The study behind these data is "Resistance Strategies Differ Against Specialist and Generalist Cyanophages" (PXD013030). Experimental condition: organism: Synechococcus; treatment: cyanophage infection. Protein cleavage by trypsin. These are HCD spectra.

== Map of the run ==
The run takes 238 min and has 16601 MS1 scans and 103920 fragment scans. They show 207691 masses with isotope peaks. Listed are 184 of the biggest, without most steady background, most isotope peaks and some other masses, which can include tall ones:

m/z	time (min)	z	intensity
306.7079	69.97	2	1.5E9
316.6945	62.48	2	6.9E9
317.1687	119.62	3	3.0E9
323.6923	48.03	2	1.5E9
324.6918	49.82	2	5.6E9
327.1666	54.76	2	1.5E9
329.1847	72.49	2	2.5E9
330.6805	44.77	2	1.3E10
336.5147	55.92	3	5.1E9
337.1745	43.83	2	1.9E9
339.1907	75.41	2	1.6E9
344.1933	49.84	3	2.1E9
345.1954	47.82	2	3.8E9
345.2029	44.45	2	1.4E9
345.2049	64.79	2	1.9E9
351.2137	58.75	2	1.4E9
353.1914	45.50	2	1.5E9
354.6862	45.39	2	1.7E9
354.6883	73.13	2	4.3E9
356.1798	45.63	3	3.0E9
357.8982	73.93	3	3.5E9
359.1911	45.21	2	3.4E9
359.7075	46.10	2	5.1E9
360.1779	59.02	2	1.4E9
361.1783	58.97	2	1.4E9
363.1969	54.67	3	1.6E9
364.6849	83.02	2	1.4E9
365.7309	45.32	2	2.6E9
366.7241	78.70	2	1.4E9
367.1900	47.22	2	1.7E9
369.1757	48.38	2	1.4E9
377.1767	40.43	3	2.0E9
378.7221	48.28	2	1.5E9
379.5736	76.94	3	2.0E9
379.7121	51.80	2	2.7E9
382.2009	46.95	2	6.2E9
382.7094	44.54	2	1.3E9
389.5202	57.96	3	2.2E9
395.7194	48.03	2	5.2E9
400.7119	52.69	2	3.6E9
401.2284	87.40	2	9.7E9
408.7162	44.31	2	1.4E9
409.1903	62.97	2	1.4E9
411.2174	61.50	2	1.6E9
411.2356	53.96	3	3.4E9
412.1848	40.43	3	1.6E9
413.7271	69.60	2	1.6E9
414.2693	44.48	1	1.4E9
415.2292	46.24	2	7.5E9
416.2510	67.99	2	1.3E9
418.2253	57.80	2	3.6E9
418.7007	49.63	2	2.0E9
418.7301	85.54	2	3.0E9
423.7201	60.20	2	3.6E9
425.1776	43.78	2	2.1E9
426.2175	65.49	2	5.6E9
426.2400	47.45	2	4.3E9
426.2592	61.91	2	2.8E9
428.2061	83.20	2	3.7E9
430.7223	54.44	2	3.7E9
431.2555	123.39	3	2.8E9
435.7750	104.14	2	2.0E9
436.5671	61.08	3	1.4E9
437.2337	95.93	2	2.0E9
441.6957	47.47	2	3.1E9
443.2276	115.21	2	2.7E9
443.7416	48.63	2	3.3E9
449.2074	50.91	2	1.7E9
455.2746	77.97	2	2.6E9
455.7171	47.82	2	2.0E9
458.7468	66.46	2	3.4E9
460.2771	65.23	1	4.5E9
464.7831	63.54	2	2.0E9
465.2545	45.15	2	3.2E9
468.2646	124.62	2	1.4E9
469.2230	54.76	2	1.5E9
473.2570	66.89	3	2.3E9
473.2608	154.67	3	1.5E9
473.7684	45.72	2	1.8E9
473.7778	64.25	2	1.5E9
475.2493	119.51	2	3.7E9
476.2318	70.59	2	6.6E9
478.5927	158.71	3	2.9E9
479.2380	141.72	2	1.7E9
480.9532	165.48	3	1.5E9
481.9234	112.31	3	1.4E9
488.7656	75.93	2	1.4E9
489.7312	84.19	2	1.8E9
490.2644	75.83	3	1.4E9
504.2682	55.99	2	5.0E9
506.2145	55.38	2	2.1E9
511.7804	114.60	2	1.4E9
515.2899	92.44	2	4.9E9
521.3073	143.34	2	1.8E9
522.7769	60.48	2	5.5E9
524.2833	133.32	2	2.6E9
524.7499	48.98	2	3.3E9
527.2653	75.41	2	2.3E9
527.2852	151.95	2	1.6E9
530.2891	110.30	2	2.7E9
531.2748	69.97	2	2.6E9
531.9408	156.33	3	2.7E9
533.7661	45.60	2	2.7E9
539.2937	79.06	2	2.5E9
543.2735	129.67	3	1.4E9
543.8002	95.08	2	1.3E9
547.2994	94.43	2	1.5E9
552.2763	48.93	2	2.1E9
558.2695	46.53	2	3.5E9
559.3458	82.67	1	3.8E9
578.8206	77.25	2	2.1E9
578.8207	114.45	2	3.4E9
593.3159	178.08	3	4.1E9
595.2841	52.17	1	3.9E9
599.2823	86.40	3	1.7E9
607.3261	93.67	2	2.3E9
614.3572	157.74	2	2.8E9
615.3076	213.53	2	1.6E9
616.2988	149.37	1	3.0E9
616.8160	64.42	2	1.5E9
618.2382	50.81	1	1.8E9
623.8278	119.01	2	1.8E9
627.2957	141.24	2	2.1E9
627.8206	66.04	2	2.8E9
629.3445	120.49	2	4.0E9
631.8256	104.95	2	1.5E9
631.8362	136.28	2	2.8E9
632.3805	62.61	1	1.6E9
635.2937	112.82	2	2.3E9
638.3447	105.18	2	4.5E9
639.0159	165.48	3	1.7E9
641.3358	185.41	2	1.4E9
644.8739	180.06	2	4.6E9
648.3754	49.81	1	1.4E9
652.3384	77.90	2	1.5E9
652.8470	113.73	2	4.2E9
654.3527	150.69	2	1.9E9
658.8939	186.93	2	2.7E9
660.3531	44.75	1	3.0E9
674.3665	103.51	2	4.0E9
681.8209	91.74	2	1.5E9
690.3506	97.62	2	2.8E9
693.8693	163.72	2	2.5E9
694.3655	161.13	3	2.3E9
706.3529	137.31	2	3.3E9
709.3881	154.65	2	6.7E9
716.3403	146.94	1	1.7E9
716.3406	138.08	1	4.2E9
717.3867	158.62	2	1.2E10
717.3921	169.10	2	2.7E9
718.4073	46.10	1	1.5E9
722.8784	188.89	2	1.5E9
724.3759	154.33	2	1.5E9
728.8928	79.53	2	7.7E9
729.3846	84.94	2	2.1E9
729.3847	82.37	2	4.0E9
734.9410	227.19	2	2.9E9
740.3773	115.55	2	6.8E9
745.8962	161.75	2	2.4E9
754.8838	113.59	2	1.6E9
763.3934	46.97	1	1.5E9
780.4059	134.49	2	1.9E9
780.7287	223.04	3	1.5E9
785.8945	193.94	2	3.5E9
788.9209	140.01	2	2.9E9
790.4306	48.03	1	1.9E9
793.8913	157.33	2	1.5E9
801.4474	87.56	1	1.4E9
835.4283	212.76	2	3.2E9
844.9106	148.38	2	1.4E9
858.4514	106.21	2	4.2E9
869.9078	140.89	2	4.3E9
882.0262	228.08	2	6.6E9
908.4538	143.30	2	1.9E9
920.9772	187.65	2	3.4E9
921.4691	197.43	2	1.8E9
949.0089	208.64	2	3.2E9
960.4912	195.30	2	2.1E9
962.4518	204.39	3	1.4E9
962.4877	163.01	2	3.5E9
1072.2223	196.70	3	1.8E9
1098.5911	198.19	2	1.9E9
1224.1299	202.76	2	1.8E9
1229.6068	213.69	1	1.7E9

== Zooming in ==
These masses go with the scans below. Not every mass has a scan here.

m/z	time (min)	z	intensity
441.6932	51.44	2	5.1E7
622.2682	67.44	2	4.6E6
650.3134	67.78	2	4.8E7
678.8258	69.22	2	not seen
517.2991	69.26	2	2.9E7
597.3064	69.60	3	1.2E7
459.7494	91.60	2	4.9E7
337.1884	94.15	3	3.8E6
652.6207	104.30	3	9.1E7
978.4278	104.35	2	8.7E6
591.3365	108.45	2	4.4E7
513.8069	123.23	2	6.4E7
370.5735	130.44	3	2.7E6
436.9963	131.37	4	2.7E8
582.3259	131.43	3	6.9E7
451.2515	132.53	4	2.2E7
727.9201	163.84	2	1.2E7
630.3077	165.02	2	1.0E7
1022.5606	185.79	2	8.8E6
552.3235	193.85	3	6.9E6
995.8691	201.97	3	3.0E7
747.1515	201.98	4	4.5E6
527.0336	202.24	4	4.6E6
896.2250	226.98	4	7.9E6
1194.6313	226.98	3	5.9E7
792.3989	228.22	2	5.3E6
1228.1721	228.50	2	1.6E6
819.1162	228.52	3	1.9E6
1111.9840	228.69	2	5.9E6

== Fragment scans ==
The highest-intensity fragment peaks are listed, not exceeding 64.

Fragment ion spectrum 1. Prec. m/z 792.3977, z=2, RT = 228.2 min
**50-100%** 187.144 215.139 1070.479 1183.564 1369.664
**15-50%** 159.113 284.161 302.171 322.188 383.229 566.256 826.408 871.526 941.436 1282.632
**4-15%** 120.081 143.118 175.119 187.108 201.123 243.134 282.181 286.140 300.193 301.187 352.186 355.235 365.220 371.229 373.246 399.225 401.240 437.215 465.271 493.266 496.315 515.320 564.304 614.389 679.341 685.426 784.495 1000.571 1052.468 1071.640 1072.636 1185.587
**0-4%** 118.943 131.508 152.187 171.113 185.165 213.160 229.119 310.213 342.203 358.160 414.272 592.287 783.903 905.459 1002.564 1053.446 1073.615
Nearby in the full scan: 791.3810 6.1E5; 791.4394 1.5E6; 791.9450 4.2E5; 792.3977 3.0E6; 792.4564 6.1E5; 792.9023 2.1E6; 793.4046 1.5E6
Candidate peptides:
1) TLSVLEDFLEDFR (fairly high)
Assigned peaks: 120.081: Imm-F; 159.113: internal SV-CO; 175.119: y1; 185.165: internal VL-CO; 187.108: internal SV; 187.144: a2; 201.123: internal LS; 213.160: internal VL; 215.139: b2; 243.134: internal LE; 282.181: internal LSV-H2O; 284.161: b3-H2O; 300.193: internal LSV; 302.171: b3; 322.188: y2; 342.203: internal VLE; 358.160: internal LED; 373.246: a4; 383.229: b4-H2O; 401.240: b4; 437.215: y3; 496.315: b5-H2O; 566.256: y4; 592.287: y9 2+; 679.341: y5; 826.408: y6; 905.459: b8; 941.436: y7; 1052.468: y8-H2O; 1053.446: y8-NH3; 1070.479: y8; 1183.564: y9; 1282.632: y10; 1369.664: y11

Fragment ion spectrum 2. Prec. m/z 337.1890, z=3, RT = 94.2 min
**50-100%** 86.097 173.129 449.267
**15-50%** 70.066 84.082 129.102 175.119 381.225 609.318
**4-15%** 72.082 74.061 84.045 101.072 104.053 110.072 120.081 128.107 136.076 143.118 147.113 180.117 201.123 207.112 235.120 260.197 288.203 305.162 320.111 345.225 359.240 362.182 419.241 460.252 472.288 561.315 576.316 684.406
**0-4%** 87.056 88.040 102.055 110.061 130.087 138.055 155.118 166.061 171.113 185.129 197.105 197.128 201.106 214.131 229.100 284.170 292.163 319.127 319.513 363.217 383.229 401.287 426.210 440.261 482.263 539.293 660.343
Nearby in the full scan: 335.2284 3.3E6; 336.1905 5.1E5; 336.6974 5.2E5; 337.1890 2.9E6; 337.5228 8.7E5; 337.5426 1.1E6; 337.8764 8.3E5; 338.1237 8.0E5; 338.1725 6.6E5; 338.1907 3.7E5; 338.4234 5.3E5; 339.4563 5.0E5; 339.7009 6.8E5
Candidate peptides:
1) SITVPMPHK (high)
Assigned peaks: 70.066: Imm-P; 72.082: Imm-V; 74.061: y1 2+; 84.082: Imm-K-NH3; 86.097: Imm-L/I; 104.053: Imm-M; 110.072: Imm-H; 129.102: y1-H2O; 130.087: y1-NH3; 147.113: y1; 173.129: a2; 197.128: internal VP; 201.106: internal PM-CO; 201.123: b2; 229.100: internal PM; 235.120: internal PH; 284.170: y2; 305.162: y5 2+; 381.225: y3; 383.229: b4-H2O; 609.318: y5

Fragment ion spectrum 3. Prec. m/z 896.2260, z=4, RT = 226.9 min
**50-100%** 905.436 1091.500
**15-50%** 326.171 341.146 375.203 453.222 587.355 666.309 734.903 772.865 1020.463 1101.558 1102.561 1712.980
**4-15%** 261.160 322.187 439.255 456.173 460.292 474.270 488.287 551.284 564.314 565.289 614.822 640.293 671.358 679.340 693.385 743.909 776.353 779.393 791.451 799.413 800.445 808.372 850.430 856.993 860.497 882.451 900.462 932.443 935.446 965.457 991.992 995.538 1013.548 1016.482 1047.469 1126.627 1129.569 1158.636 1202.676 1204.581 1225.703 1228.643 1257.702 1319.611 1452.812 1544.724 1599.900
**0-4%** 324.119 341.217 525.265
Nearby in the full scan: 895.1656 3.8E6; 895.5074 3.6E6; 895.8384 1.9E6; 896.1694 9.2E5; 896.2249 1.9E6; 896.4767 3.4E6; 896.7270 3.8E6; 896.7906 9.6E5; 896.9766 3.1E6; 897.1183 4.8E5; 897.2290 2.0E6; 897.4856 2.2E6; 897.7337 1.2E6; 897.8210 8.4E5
Candidate peptides:
1) FINLVSC[Carbamidomethyl]KPVVQTLLPLDPQDIADPEDEIFR (fairly high)
Assigned peaks: 261.160: b2; 322.187: y2; 326.171: internal PLD; 341.146: internal DPQ; 341.217: internal INL; 375.203: b3; 439.255: internal LPLD; 453.222: y7 2+; 456.173: internal DPQD; 460.292: a4; 488.287: b4; 525.265: internal PQDIA; 551.284: internal PLDPQ; 564.314: y4; 587.355: b5; 640.293: internal PQDIAD; 666.309: internal PLDPQD; 679.340: y5; 693.385: b12 2+; 734.903: b13-H2O 2+; 743.909: b13 2+; 772.865: y13 2+; 791.451: b14-H2O 2+; 800.445: b14 2+; 856.993: b15 2+; 905.436: y7; 935.446: y16 2+; 991.992: y17 2+; 1020.463: y8; 1091.500: y9; 1158.636: b10; 1204.581: y10; 1257.702: b11; 1319.611: y11; 1544.724: y13; 1599.900: b14; 1712.980: b15

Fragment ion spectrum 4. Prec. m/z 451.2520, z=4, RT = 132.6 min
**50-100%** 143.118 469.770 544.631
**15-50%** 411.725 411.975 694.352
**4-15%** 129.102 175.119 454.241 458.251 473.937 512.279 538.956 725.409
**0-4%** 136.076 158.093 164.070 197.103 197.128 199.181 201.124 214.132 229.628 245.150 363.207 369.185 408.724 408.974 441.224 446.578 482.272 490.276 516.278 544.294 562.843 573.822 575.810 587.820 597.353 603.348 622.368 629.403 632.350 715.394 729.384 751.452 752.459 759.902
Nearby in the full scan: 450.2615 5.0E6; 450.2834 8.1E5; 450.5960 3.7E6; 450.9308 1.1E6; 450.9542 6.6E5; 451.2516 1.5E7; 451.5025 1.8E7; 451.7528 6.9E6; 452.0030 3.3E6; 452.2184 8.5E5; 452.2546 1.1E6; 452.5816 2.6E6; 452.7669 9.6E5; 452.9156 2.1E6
Candidate peptides:
1) [Carbamidomethyl]-IPDRLPDGRPAVPWR (medium)
2) IPD[Carbamidomethyl]RLPDGRPAVPWR (very low)
The doubt is over which residue is modified.
Assigned peaks (best match): 143.118: a1; 158.093: y1-NH3; 175.119: y1; 197.128: internal VP; 229.628: y3 2+; 363.207: y6 2+; 369.185: internal PDR; 408.724: y14 4+; 408.974: y14 4+ M+1; 441.224: y3-NH3; 458.251: y3; 469.770: y8 2+; 473.937: y12 3+; 482.272: internal PDRL; 512.279: y13 3+; 544.631: y14 3+; 575.810: y10 2+; 587.820: b10 2+; 632.350: y11 2+; 694.352: internal PDRLPD; 725.409: y6

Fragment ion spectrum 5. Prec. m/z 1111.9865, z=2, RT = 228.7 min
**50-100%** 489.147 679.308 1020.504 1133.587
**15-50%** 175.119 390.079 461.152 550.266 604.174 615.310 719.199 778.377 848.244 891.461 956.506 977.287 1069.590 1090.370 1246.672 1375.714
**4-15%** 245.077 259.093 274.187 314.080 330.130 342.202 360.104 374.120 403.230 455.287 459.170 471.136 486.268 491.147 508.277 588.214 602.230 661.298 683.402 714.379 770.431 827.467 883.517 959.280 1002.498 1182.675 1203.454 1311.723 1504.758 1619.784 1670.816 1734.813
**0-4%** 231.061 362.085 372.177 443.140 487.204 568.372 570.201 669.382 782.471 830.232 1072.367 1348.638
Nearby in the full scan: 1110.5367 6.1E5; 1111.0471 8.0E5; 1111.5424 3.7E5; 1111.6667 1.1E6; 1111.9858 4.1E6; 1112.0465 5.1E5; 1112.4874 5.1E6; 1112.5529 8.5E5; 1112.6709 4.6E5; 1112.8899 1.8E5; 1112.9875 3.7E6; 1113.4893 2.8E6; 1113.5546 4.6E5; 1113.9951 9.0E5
Candidate peptides:
1) C[Pyro-carbamidomethyl]DMVDDEEIIELVEM[Oxidation]EVR (medium)
Assigned peaks: 175.119: y1; 231.061: internal DD; 245.077: internal DE; 259.093: internal EE; 274.187: y2; 330.130: internal VDD; 342.202: internal ELV; 360.104: internal DDE; 362.085: a3; 372.177: internal EEI; 374.120: internal DEE; 390.079: b3; 403.230: y3; 455.287: internal IELV; 459.170: internal VDDE; 461.152: a4; 471.136: b4-H2O; 486.268: y4-CH4SO; 487.204: internal DEEI; 489.147: b4; 550.266: y4; 604.174: b5; 615.310: y5-CH4SO; 661.298: y5-H2O; 679.308: y5; 714.379: y6-CH4SO; 719.199: b6; 778.377: y6; 827.467: y7-CH4SO; 830.232: b7-H2O; 848.244: b7; 891.461: y7; 956.506: y8-CH4SO; 959.280: b8-H2O; 977.287: b8; 1002.498: y8-H2O; 1020.504: y8; 1069.590: y9-CH4SO; 1072.367: b9-H2O; 1090.370: b9; 1133.587: y9; 1182.675: y10-CH4SO; 1203.454: b10; 1246.672: y10; 1311.723: y11-CH4SO; 1375.714: y11; 1504.758: y12; 1619.784: y13; 1670.816: y14-CH4SO; 1734.813: y14

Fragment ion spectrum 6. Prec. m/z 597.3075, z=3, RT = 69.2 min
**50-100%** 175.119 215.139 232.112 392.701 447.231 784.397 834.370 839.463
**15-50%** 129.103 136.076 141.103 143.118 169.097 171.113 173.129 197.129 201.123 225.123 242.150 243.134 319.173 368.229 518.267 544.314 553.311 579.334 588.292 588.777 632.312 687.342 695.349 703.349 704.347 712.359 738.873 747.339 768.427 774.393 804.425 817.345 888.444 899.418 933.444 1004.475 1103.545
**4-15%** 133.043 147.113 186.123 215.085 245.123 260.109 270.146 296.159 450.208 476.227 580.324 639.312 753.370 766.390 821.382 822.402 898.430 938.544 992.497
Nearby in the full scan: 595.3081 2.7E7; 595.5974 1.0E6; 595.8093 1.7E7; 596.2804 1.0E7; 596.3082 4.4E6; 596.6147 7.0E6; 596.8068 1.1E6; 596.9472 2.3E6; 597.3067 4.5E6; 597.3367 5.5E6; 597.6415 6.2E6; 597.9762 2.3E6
Candidate peptides:
1) ELASTK[Carbamidomethyl]VAVSDNAQGSR (medium)
Assigned peaks: 143.118: internal VA-CO; 171.113: internal VA; 175.119: y1; 215.139: a2; 225.123: b2-H2O; 243.134: b2; 245.123: y2-NH3; 296.159: b3-H2O; 319.173: y3; 447.231: y4; 518.267: y5; 632.312: y6; 738.873: y14 2+; 747.339: y7; 768.427: b7-H2O; 774.393: y15 2+; 817.345: y8-NH3; 834.370: y8; 839.463: b8-H2O; 933.444: y9; 1004.475: y10; 1103.545: y11

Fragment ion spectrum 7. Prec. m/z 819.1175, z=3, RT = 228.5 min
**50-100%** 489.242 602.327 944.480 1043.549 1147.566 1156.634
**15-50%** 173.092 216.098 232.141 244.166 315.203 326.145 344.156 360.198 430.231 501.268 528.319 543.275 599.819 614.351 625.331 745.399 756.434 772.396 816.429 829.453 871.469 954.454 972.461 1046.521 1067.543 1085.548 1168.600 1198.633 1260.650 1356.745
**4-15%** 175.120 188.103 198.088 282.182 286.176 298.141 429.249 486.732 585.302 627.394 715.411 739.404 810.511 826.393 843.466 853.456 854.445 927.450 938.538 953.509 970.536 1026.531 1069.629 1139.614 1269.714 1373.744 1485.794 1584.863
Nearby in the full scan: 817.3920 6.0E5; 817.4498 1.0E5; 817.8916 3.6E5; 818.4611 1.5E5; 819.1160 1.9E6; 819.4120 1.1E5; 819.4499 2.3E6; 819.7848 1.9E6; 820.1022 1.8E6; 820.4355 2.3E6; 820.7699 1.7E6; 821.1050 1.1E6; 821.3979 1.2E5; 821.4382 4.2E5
Candidate peptides:
1) NTQPALFVVESLLVDNLIEQGR (fairly high)
Assigned peaks: 175.120: y1; 188.103: a2; 198.088: b2-H2O; 216.098: b2; 232.141: y2; 282.182: internal PAL; 326.145: b3-H2O; 344.156: b3; 360.198: y3; 429.249: internal PALF; 489.242: y4; 528.319: internal PALFV; 585.302: y5-NH3; 602.327: y5; 625.331: b6; 715.411: y6; 772.396: b7; 829.453: y7; 853.456: b8-H2O; 854.445: b8-NH3; 871.469: b8; 927.450: y8-NH3; 944.480: y8; 953.509: b9-NH3; 970.536: b9; 1026.531: y9-NH3; 1043.549: y9; 1139.614: y10-NH3; 1156.634: y10; 1168.600: b11-H2O; 1269.714: y11; 1356.745: y12; 1485.794: y13; 1584.863: y14

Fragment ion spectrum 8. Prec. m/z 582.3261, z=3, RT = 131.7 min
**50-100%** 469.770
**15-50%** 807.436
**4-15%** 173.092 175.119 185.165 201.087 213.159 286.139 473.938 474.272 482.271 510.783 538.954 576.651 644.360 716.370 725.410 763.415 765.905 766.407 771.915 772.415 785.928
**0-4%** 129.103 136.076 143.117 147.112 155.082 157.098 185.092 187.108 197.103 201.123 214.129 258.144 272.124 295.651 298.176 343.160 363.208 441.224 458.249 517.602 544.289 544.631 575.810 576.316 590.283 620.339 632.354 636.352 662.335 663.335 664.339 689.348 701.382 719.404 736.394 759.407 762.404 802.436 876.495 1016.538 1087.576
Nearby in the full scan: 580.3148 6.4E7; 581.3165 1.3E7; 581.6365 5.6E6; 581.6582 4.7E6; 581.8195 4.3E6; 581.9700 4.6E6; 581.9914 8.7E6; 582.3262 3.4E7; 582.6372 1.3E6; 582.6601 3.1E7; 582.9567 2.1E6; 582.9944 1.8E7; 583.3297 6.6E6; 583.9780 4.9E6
Candidate peptides:
1) IPDRLPDGRPAVPWR (fairly high)
Assigned peaks: 175.119: y1; 214.129: internal GR; 363.208: y6 2+; 441.224: y3-NH3; 458.249: y3; 469.770: y8 2+; 473.938: y12 3+; 474.272: y12 3+ M+1; 482.271: b4; 510.783: b9 2+; 544.631: y14 3+; 575.810: y10 2+; 576.316: precursor-H2O 3+; 576.651: precursor-NH3 3+; 632.354: y11 2+; 644.360: b12 2+; 725.410: y6; 759.407: y13-NH3 2+; 785.928: b14 2+; 807.436: b7

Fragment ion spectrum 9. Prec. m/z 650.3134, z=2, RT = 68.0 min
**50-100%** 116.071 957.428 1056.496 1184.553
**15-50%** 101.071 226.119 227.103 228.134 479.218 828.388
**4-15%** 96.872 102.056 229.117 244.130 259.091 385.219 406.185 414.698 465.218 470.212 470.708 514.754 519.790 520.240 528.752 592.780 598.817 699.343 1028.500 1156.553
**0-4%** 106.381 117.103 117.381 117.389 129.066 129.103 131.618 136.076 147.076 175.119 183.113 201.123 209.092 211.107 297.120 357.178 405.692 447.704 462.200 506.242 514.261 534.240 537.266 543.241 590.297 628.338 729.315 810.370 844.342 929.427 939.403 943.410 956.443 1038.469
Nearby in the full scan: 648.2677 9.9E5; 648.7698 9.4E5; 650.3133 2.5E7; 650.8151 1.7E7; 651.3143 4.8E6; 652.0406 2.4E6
Candidate peptides:
1) LDREGQEEVQP (high)
Assigned peaks: 101.071: Imm-Q; 102.056: Imm-E; 116.071: y1; 201.123: a2; 211.107: b2-H2O; 226.119: y2-H2O; 227.103: y2-NH3; 228.134: internal VQ; 229.117: b2; 244.130: y2; 259.091: internal EE; 357.178: internal EVQ; 385.219: b3; 405.692: b7-H2O 2+; 406.185: b7-NH3 2+; 414.698: b7 2+; 470.212: b8-H2O 2+; 470.708: b8-NH3 2+; 479.218: b8 2+; 514.261: b4; 520.240: b9-NH3 2+; 528.752: b9 2+; 592.780: b10 2+; 699.343: b6; 810.370: b7-H2O; 828.388: b7; 929.427: a8; 957.428: b8; 1028.500: a9; 1056.496: b9; 1156.553: a10; 1184.553: b10

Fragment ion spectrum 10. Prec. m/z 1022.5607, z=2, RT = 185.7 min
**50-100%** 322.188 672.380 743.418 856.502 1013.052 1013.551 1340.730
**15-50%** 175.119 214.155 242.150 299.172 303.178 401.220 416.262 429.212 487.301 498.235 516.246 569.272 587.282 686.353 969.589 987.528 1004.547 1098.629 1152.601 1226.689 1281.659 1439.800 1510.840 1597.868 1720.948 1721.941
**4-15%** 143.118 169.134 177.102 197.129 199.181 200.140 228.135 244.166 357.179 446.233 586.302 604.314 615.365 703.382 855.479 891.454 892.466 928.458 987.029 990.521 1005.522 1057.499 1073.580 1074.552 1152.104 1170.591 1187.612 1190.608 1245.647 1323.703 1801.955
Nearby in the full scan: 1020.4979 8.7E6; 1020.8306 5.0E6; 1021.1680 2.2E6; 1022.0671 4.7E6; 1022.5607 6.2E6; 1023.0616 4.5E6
Candidate peptides:
1) QLGFSAVNQELLAGQALQR selected as M+1 (high)
Assigned peaks: 175.119: y1; 214.155: a2; 242.150: b2; 299.172: b3; 303.178: y2; 416.262: y3; 429.212: b4-NH3; 487.301: y4; 516.246: b5-NH3; 586.302: b6-H2O; 587.282: b6-NH3; 604.314: b6; 615.365: y5; 672.380: y6; 686.353: b7-NH3; 703.382: b7; 743.418: y7; 856.502: y8; 928.458: b9-NH3; 969.589: y9; 1013.052: precursor-H2O 2+; 1013.551: precursor-NH3 2+; 1057.499: b10-NH3; 1098.629: y10; 1170.591: b11-NH3; 1187.612: b11; 1226.689: y11; 1323.703: y12-NH3; 1340.730: y12; 1439.800: y13; 1510.840: y14; 1597.868: y15; 1801.955: y17

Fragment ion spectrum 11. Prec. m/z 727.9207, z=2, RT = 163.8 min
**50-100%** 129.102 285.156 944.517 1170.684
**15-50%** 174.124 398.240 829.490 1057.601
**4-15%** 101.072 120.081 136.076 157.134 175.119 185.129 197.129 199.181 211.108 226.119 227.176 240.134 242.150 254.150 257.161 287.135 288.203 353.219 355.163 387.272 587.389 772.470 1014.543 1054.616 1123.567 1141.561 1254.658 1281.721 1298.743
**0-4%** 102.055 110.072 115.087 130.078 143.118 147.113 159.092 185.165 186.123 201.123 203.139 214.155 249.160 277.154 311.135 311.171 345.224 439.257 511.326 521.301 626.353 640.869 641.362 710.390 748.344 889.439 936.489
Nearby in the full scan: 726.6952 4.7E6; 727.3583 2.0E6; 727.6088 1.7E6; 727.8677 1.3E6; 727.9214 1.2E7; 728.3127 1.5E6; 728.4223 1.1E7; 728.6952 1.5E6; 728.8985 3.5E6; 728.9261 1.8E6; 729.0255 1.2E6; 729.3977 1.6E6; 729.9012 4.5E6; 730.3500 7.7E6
Candidate peptides:
1) [Carbamidomethyl]-VQLLDGGQSLVLR (fairly high)
Assigned peaks: 101.072: Imm-Q; 129.102: a1; 175.119: y1; 199.181: internal LL-CO; 201.123: internal SL; 214.155: internal QL-CO; 227.176: internal LL; 242.150: internal QL; 257.161: a2; 285.156: b2; 288.203: y2; 387.272: y3; 398.240: b3; 511.326: b4; 587.389: y5; 626.353: b5; 640.869: y12-H2O 2+; 641.362: y12-NH3 2+; 772.470: y7; 829.490: y8; 944.517: y9; 1057.601: y10; 1170.684: y11; 1281.721: y12-NH3; 1298.743: y12

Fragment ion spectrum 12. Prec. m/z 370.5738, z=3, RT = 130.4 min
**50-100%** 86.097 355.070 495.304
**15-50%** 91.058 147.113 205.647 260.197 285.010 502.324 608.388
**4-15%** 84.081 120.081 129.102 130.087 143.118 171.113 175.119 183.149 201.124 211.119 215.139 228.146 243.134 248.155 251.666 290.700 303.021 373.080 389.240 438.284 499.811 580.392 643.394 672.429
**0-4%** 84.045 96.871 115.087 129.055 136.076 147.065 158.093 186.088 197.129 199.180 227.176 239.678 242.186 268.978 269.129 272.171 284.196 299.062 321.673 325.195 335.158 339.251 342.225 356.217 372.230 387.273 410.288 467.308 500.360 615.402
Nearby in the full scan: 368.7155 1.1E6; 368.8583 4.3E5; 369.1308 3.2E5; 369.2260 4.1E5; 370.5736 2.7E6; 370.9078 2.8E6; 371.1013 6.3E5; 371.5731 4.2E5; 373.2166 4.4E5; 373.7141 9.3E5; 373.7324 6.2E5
Candidate peptides:
1) ARPIGLLELK (high)
Assigned peaks: 84.045: Imm-E-H2O; 84.081: Imm-K-NH3; 86.097: Imm-L/I; 129.102: y1-H2O; 130.087: y1-NH3; 143.118: internal IG-CO; 147.113: y1; 171.113: internal IG; 199.180: internal LL-CO; 211.119: b2-NH3; 215.139: internal LE-CO; 227.176: internal LL; 228.146: b2; 242.186: y2-H2O; 243.134: internal LE; 248.155: b5 2+; 251.666: y4 2+; 260.197: y2; 284.196: internal IGL; 325.195: b3; 356.217: internal LLE; 389.240: y3; 410.288: a4; 438.284: b4; 467.308: a5; 495.304: b5; 502.324: y4; 580.392: a6; 608.388: b6; 615.402: y5; 672.429: y6

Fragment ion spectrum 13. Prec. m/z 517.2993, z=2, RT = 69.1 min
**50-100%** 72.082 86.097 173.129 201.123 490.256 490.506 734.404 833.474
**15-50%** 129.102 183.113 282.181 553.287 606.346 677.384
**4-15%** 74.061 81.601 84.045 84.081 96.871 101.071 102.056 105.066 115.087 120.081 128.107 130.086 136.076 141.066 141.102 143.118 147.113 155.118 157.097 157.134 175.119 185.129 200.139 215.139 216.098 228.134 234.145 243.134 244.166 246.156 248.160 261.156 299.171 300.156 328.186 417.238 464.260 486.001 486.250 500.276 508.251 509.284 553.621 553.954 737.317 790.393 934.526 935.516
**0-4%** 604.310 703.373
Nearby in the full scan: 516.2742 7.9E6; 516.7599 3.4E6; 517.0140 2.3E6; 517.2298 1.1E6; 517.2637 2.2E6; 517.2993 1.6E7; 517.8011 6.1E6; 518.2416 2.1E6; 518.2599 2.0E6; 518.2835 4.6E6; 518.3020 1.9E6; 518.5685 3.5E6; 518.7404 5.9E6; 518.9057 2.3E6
Candidate peptides:
1) VTVGAGSTITK (high)
Assigned peaks: 72.082: Imm-V; 74.061: Imm-T; 84.081: Imm-K-NH3; 86.097: Imm-L/I; 129.102: y1-H2O; 130.086: y1-NH3; 147.113: y1; 157.097: internal VG; 173.129: a2; 183.113: b2-H2O; 201.123: b2; 215.139: internal TI; 216.098: internal AGS; 228.134: internal VGA; 248.160: y2; 282.181: b3-H2O; 417.238: y9 2+; 606.346: y6; 677.384: y7; 734.404: y8; 833.474: y9; 934.526: y10

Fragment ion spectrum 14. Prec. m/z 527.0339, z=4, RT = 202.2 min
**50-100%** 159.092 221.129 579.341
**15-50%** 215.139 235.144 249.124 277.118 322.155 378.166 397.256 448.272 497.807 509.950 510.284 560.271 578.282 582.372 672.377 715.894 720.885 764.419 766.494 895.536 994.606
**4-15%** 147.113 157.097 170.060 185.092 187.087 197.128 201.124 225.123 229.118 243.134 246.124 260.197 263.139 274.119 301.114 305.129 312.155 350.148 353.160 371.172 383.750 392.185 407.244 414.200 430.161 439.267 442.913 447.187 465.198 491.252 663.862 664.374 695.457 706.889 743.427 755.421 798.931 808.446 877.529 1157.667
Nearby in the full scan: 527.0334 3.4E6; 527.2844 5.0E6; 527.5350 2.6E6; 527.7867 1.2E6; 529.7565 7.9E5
Candidate peptides:
1) TFELSPSWYVEALK[Carbamidomethyl]HIK (fairly high)
Assigned peaks: 147.113: y1; 157.097: internal SP-CO; 159.092: Imm-W; 185.092: internal SP; 201.124: internal LS; 215.139: internal EL-CO; 221.129: a2; 225.123: internal EL-H2O; 229.118: internal VE; 235.144: internal YV-CO; 243.134: internal EL; 246.124: internal SW-CO; 249.124: b2; 260.197: y2; 263.139: internal YV; 274.119: internal SW; 277.118: internal FE; 322.155: internal WY-CO; 350.148: internal WY; 353.160: internal PSW-H2O; 371.172: internal PSW; 378.166: b3; 383.750: y6 2+; 392.185: internal YVE; 397.256: y3; 439.267: y7-H2O 2+; 448.272: y7 2+; 491.252: b4; 497.807: y8 2+; 509.950: y12 3+; 510.284: y12 3+ M+1; 560.271: b5-H2O; 578.282: b5; 579.341: y9 2+; 582.372: y4; 663.862: y10-NH3 2+; 672.377: y10 2+; 695.457: y5; 706.889: y11-H2O 2+; 715.894: y11 2+; 755.421: y12-H2O 2+; 764.419: y12 2+; 766.494: y6; 798.931: y13-H2O 2+; 877.529: y7-H2O; 895.536: y7; 994.606: y8; 1157.667: y9

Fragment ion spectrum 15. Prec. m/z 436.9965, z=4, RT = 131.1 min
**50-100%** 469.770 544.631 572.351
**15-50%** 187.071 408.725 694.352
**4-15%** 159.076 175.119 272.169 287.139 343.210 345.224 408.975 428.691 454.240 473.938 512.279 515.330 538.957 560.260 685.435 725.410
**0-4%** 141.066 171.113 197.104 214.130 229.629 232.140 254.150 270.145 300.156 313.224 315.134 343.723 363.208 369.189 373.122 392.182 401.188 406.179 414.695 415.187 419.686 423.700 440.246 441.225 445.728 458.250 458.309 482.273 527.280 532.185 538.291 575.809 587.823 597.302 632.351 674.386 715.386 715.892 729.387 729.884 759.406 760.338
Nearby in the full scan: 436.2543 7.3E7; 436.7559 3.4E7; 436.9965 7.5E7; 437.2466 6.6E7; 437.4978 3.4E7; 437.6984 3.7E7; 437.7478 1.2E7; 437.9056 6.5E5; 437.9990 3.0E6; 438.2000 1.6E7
The same neutral mass as scan 8, in a different charge state. Recurring here: scan 8's y3, y6, y6 2+, y8 2+, y10 2+, y11 2+, y12 3+ and y14 3+.
Candidate peptides:
1) IPDRLPDGRPAVPWR (high)
Assigned peaks: 171.113: internal AV; 175.119: y1; 214.130: internal GR; 229.629: y3 2+; 363.208: y6 2+; 369.189: internal PDR; 408.725: y14 4+; 408.975: y14 4+ M+1; 441.225: y3-NH3; 458.250: y3; 469.770: y8 2+; 473.938: y12 3+; 482.273: b4; 512.279: y13 3+; 527.280: y9 2+; 544.631: y14 3+; 575.809: y10 2+; 632.351: y11 2+; 694.352: internal PDRLPD; 725.410: y6; 759.406: y13-NH3 2+
Probably co-isolated: DAIGGLIGR, charge 2, m/z 436.25; its peaks: 187.071: b2; 232.140: y2; 300.156: b3; 345.224: y3; 458.309: y4; 515.330: y5; 572.351: y6; 685.435: y7

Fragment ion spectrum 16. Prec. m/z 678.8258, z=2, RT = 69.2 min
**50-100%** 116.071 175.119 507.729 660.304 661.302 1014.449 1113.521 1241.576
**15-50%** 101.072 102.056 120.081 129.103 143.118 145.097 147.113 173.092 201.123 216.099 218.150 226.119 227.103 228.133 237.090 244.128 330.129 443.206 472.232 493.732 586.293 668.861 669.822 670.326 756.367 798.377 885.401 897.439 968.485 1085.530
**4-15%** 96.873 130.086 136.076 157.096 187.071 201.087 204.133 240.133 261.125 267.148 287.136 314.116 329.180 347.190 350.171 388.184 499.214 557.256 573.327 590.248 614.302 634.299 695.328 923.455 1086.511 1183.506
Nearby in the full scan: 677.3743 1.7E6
Candidate peptides:
1) LDRE[Carbamidomethyl]GQEEVQP (very low)
2) LD[Carbamidomethyl]REGQEEVQP (very low)
3) [Carbamidomethyl]-LDREGQEEVQP (very low)
The doubt is over which residue is modified.
Assigned peaks (best match): 101.072: Imm-Q; 102.056: Imm-E; 116.071: y1; 201.123: a2; 226.119: y2-H2O; 227.103: y2-NH3; 244.128: y2; 443.206: b7 2+; 472.232: y4; 499.214: b8-NH3 2+; 507.729: b8 2+; 557.256: b9 2+; 669.822: precursor-H2O 2+; 670.326: precursor-H2O 2+ M+1; 756.367: b6; 885.401: b7; 1014.449: b8; 1085.530: a9; 1113.521: b9; 1241.576: b10

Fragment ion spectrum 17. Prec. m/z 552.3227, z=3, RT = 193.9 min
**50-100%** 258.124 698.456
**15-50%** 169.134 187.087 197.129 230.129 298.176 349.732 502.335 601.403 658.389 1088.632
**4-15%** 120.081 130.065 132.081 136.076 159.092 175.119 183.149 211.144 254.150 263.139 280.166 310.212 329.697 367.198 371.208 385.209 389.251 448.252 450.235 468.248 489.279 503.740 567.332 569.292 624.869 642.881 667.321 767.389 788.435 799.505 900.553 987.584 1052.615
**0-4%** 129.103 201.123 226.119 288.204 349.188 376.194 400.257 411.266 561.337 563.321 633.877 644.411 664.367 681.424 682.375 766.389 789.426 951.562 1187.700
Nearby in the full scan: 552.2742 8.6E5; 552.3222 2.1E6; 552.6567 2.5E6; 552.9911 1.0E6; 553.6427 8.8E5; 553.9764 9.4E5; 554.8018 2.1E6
Candidate peptides:
1) AWLPVTSTTPVITLR (high)
Assigned peaks: 159.092: Imm-W; 169.134: internal PV-CO; 175.119: y1; 183.149: internal LP-CO; 197.129: internal PV; 201.123: internal VT; 211.144: internal LP; 230.129: a2; 258.124: b2; 280.166: internal PVT-H2O; 288.204: y2; 298.176: internal PVT; 310.212: internal LPV; 349.732: y6 2+; 371.208: b3; 385.209: internal PVTS; 389.251: y3; 400.257: y7 2+; 502.335: y4; 567.332: b5; 601.403: y5; 633.877: y12-H2O 2+; 642.881: y12 2+; 681.424: y6-NH3; 698.456: y6; 799.505: y7; 900.553: y8; 987.584: y9; 1088.632: y10; 1187.700: y11

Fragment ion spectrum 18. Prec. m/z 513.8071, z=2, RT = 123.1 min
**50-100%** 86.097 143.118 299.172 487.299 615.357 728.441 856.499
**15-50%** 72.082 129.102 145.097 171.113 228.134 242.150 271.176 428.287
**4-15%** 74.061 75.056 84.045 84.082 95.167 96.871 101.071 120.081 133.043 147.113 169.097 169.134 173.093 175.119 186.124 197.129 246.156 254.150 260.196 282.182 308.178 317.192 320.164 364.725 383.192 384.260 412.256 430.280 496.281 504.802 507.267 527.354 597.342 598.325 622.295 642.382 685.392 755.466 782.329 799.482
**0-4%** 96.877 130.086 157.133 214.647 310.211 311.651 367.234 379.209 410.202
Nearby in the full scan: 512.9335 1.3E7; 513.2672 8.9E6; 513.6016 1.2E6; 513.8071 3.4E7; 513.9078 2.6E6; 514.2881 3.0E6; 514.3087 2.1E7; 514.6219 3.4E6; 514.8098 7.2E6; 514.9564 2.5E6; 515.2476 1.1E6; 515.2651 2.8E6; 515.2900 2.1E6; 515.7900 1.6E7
Candidate peptides:
1) GIGAIQGLAAR (high)
Assigned peaks: 84.045: Imm-Q-NH3; 86.097: Imm-L/I; 101.071: Imm-Q; 143.118: a2; 171.113: b2; 175.119: y1; 228.134: b3; 242.150: internal IQ; 246.156: y2; 271.176: a4; 299.172: b4; 317.192: y3; 364.725: y7 2+; 384.260: a5; 412.256: b5; 430.280: y4; 487.299: y5; 504.802: precursor-H2O 2+; 598.325: y6-NH3; 615.357: y6; 728.441: y7; 799.482: y8; 856.499: y9

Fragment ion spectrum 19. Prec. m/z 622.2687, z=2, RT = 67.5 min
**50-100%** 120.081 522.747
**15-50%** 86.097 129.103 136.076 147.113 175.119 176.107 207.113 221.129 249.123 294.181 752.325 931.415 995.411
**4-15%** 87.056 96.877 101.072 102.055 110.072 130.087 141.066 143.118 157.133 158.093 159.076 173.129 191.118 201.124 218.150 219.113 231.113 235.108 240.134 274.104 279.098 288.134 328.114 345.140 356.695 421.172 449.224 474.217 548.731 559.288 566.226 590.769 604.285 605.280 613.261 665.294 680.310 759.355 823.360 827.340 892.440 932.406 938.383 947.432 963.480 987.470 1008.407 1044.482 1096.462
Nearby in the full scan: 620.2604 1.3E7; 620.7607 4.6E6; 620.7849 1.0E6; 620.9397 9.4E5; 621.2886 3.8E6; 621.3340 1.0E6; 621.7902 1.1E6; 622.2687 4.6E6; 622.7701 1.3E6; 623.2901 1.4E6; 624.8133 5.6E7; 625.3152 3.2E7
Candidate peptides:
1) FTGDASVM[Oxidation]EDR (high)
Assigned peaks: 102.055: Imm-E; 120.081: Imm-F; 158.093: y1-NH3; 175.119: y1; 221.129: a2; 231.113: b2-H2O; 249.123: b2; 274.104: internal TGD; 288.134: b3-H2O; 345.140: internal TGDA; 421.172: b4; 548.731: y10 2+; 566.226: y4; 613.261: precursor-H2O 2+; 665.294: y5; 752.325: y6; 823.360: y7; 931.415: y9-CH4SO; 938.383: y8; 995.411: y9; 1096.462: y10

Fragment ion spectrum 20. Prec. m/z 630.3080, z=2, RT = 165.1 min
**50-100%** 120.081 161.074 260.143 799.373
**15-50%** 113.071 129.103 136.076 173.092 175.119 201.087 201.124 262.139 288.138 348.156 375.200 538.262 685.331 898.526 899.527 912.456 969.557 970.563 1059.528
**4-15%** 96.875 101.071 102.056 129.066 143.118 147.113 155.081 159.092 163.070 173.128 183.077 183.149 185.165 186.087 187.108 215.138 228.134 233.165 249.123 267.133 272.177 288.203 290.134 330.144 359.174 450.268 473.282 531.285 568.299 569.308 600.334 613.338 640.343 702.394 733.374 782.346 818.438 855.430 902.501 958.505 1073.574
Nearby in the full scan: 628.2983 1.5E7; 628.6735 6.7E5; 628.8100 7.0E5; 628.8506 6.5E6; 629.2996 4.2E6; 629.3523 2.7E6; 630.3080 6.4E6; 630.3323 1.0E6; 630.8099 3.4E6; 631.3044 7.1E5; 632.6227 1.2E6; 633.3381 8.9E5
Candidate peptides:
1) EAFLNFYAER (high)
Assigned peaks: 102.056: a1; 120.081: Imm-F; 136.076: Imm-Y; 173.092: a2; 175.119: y1; 183.077: b2-H2O; 201.087: b2; 330.144: b3-H2O; 348.156: b3; 375.200: y3; 538.262: y4; 685.331: y5; 782.346: y6-NH3; 799.373: y6; 912.456: y7; 1059.528: y8

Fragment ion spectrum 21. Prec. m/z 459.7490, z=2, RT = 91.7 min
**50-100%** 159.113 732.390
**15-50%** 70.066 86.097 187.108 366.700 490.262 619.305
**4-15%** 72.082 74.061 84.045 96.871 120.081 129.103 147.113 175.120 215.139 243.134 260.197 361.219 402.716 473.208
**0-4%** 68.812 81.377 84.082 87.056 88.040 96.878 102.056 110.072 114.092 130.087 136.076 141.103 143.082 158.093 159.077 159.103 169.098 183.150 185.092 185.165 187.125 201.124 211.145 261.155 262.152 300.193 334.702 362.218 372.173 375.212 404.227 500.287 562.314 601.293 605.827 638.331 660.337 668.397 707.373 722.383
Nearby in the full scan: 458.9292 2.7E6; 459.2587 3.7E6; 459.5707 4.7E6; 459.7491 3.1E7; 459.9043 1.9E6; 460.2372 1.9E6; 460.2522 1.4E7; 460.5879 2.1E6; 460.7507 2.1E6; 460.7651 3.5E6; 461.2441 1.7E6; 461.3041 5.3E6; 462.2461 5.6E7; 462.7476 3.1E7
Candidate peptides:
1) SVLEEVSR (high)
Assigned peaks: 72.082: Imm-V; 84.045: Imm-E-H2O; 86.097: Imm-L/I; 102.056: Imm-E; 158.093: y1-NH3; 159.113: a2; 169.098: b2-H2O; 175.120: y1; 187.108: b2; 215.139: internal LE-CO; 243.134: internal LE; 262.152: y2; 300.193: b3; 361.219: y3; 366.700: y6 2+; 490.262: y4; 601.293: y5-H2O; 619.305: y5; 732.390: y6

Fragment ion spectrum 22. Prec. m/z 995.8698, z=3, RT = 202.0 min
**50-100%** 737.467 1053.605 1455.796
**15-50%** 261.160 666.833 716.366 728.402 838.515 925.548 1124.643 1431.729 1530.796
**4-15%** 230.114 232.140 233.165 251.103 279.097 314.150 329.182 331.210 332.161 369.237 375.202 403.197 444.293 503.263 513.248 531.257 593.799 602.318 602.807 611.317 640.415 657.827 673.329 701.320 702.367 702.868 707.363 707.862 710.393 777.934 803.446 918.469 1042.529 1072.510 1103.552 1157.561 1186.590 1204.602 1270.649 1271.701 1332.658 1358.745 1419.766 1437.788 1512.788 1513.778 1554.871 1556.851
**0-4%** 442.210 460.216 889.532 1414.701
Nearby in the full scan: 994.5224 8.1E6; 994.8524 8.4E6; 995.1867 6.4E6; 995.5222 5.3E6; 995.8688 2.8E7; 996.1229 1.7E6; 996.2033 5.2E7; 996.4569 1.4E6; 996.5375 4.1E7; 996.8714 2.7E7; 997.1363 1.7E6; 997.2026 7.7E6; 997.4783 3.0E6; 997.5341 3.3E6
Candidate peptides:
1) LFLDKWDGQTQVVPSFAGASTPPVIVGR (high)
Assigned peaks: 230.114: internal QT; 232.140: y2; 233.165: a2; 261.160: b2; 314.150: internal PSF-H2O; 329.182: internal TQV; 331.210: y3; 332.161: internal PSF; 369.237: y7 2+; 403.197: internal PSFA; 444.293: y4; 460.216: internal PSFAG; 531.257: internal PSFAGA; 593.799: b10-H2O 2+; 602.807: b10 2+; 640.415: y6; 657.827: b11-H2O 2+; 666.833: b11 2+; 707.363: b12-H2O 2+; 707.862: b12-H2O 2+ M+1; 716.366: b12 2+; 728.402: y15 2+; 737.467: y7; 777.934: y16 2+; 803.446: b6; 838.515: y8; 918.469: b7; 925.548: y9; 1053.605: y11; 1103.552: b9; 1124.643: y12; 1186.590: b10-H2O; 1204.602: b10; 1271.701: y13; 1332.658: b11; 1358.745: y14; 1414.701: b12-NH3; 1431.729: b12; 1437.788: y15-H2O; 1455.796: y15; 1512.788: b13-H2O; 1513.778: b13-NH3; 1530.796: b13; 1554.871: y16

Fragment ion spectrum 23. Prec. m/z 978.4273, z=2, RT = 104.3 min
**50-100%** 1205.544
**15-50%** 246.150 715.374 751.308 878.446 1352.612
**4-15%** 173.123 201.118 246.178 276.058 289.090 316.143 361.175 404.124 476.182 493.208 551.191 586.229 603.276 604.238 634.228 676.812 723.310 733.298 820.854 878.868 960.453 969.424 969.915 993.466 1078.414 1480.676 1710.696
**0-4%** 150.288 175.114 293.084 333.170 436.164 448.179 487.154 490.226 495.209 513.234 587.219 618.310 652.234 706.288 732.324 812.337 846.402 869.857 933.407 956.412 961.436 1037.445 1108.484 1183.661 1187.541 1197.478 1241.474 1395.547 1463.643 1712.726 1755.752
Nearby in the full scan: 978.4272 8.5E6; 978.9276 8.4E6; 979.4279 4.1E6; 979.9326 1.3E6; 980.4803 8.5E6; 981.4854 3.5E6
Candidate peptides:
1) TVDC[Carbamidomethyl]QFPDDYPKEDAR (high)
Assigned peaks: 404.124: internal DC[Carbamidomethyl]Q; 436.164: internal C[Carbamidomethyl]QF; 476.182: b4; 490.226: y4; 551.191: internal DC[Carbamidomethyl]QF; 586.229: b5-H2O; 587.219: b5-NH3; 603.276: y10 2+; 604.238: b5; 676.812: y11 2+; 715.374: y6; 723.310: a6; 732.324: y12-NH3 2+; 733.298: b6-H2O; 751.308: b6; 812.337: y13-NH3 2+; 820.854: y13 2+; 869.857: y14-NH3 2+; 969.424: precursor-H2O 2+; 969.915: precursor-NH3 2+; 993.466: y8; 1078.414: b9; 1108.484: y9; 1187.541: y10-H2O; 1205.544: y10; 1241.474: b10; 1352.612: y11; 1463.643: y12-NH3; 1480.676: y12; 1710.696: b14

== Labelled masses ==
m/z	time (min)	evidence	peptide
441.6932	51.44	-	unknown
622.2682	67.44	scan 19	FTGDASVM[Oxidation]EDR
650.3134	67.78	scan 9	LDREGQEEVQP
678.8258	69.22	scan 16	LDRE[Carbamidomethyl]GQEEVQP (only a guess)
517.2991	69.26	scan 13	VTVGAGSTITK
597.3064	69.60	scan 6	ELASTK[Carbamidomethyl]VAVSDNAQGSR (uncertain)
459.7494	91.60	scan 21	SVLEEVSR
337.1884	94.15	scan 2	SITVPMPHK
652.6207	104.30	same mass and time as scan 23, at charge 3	TVDC[Carbamidomethyl]QFPDDYPKEDAR
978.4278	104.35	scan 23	TVDC[Carbamidomethyl]QFPDDYPKEDAR
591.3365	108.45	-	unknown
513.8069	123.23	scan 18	GIGAIQGLAAR
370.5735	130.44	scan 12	ARPIGLLELK
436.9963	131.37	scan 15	IPDRLPDGRPAVPWR
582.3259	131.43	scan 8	IPDRLPDGRPAVPWR
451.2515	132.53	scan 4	[Carbamidomethyl]-IPDRLPDGRPAVPWR (uncertain)
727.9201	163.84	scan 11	[Carbamidomethyl]-VQLLDGGQSLVLR
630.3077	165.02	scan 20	EAFLNFYAER
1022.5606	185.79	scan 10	QLGFSAVNQELLAGQALQR selected as M+1
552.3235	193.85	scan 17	AWLPVTSTTPVITLR
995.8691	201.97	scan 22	LFLDKWDGQTQVVPSFAGASTPPVIVGR
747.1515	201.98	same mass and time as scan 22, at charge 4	LFLDKWDGQTQVVPSFAGASTPPVIVGR
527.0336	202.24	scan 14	TFELSPSWYVEALK[Carbamidomethyl]HIK
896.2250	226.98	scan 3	FINLVSC[Carbamidomethyl]KPVVQTLLPLDPQDIADPEDEIFR
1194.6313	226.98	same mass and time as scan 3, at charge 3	FINLVSC[Carbamidomethyl]KPVVQTLLPLDPQDIADPEDEIFR
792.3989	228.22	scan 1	TLSVLEDFLEDFR
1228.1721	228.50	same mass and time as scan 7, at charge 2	NTQPALFVVESLLVDNLIEQGR
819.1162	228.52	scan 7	NTQPALFVVESLLVDNLIEQGR
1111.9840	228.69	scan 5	C[Pyro-carbamidomethyl]DMVDDEEIIELVEM[Oxidation]EVR (uncertain)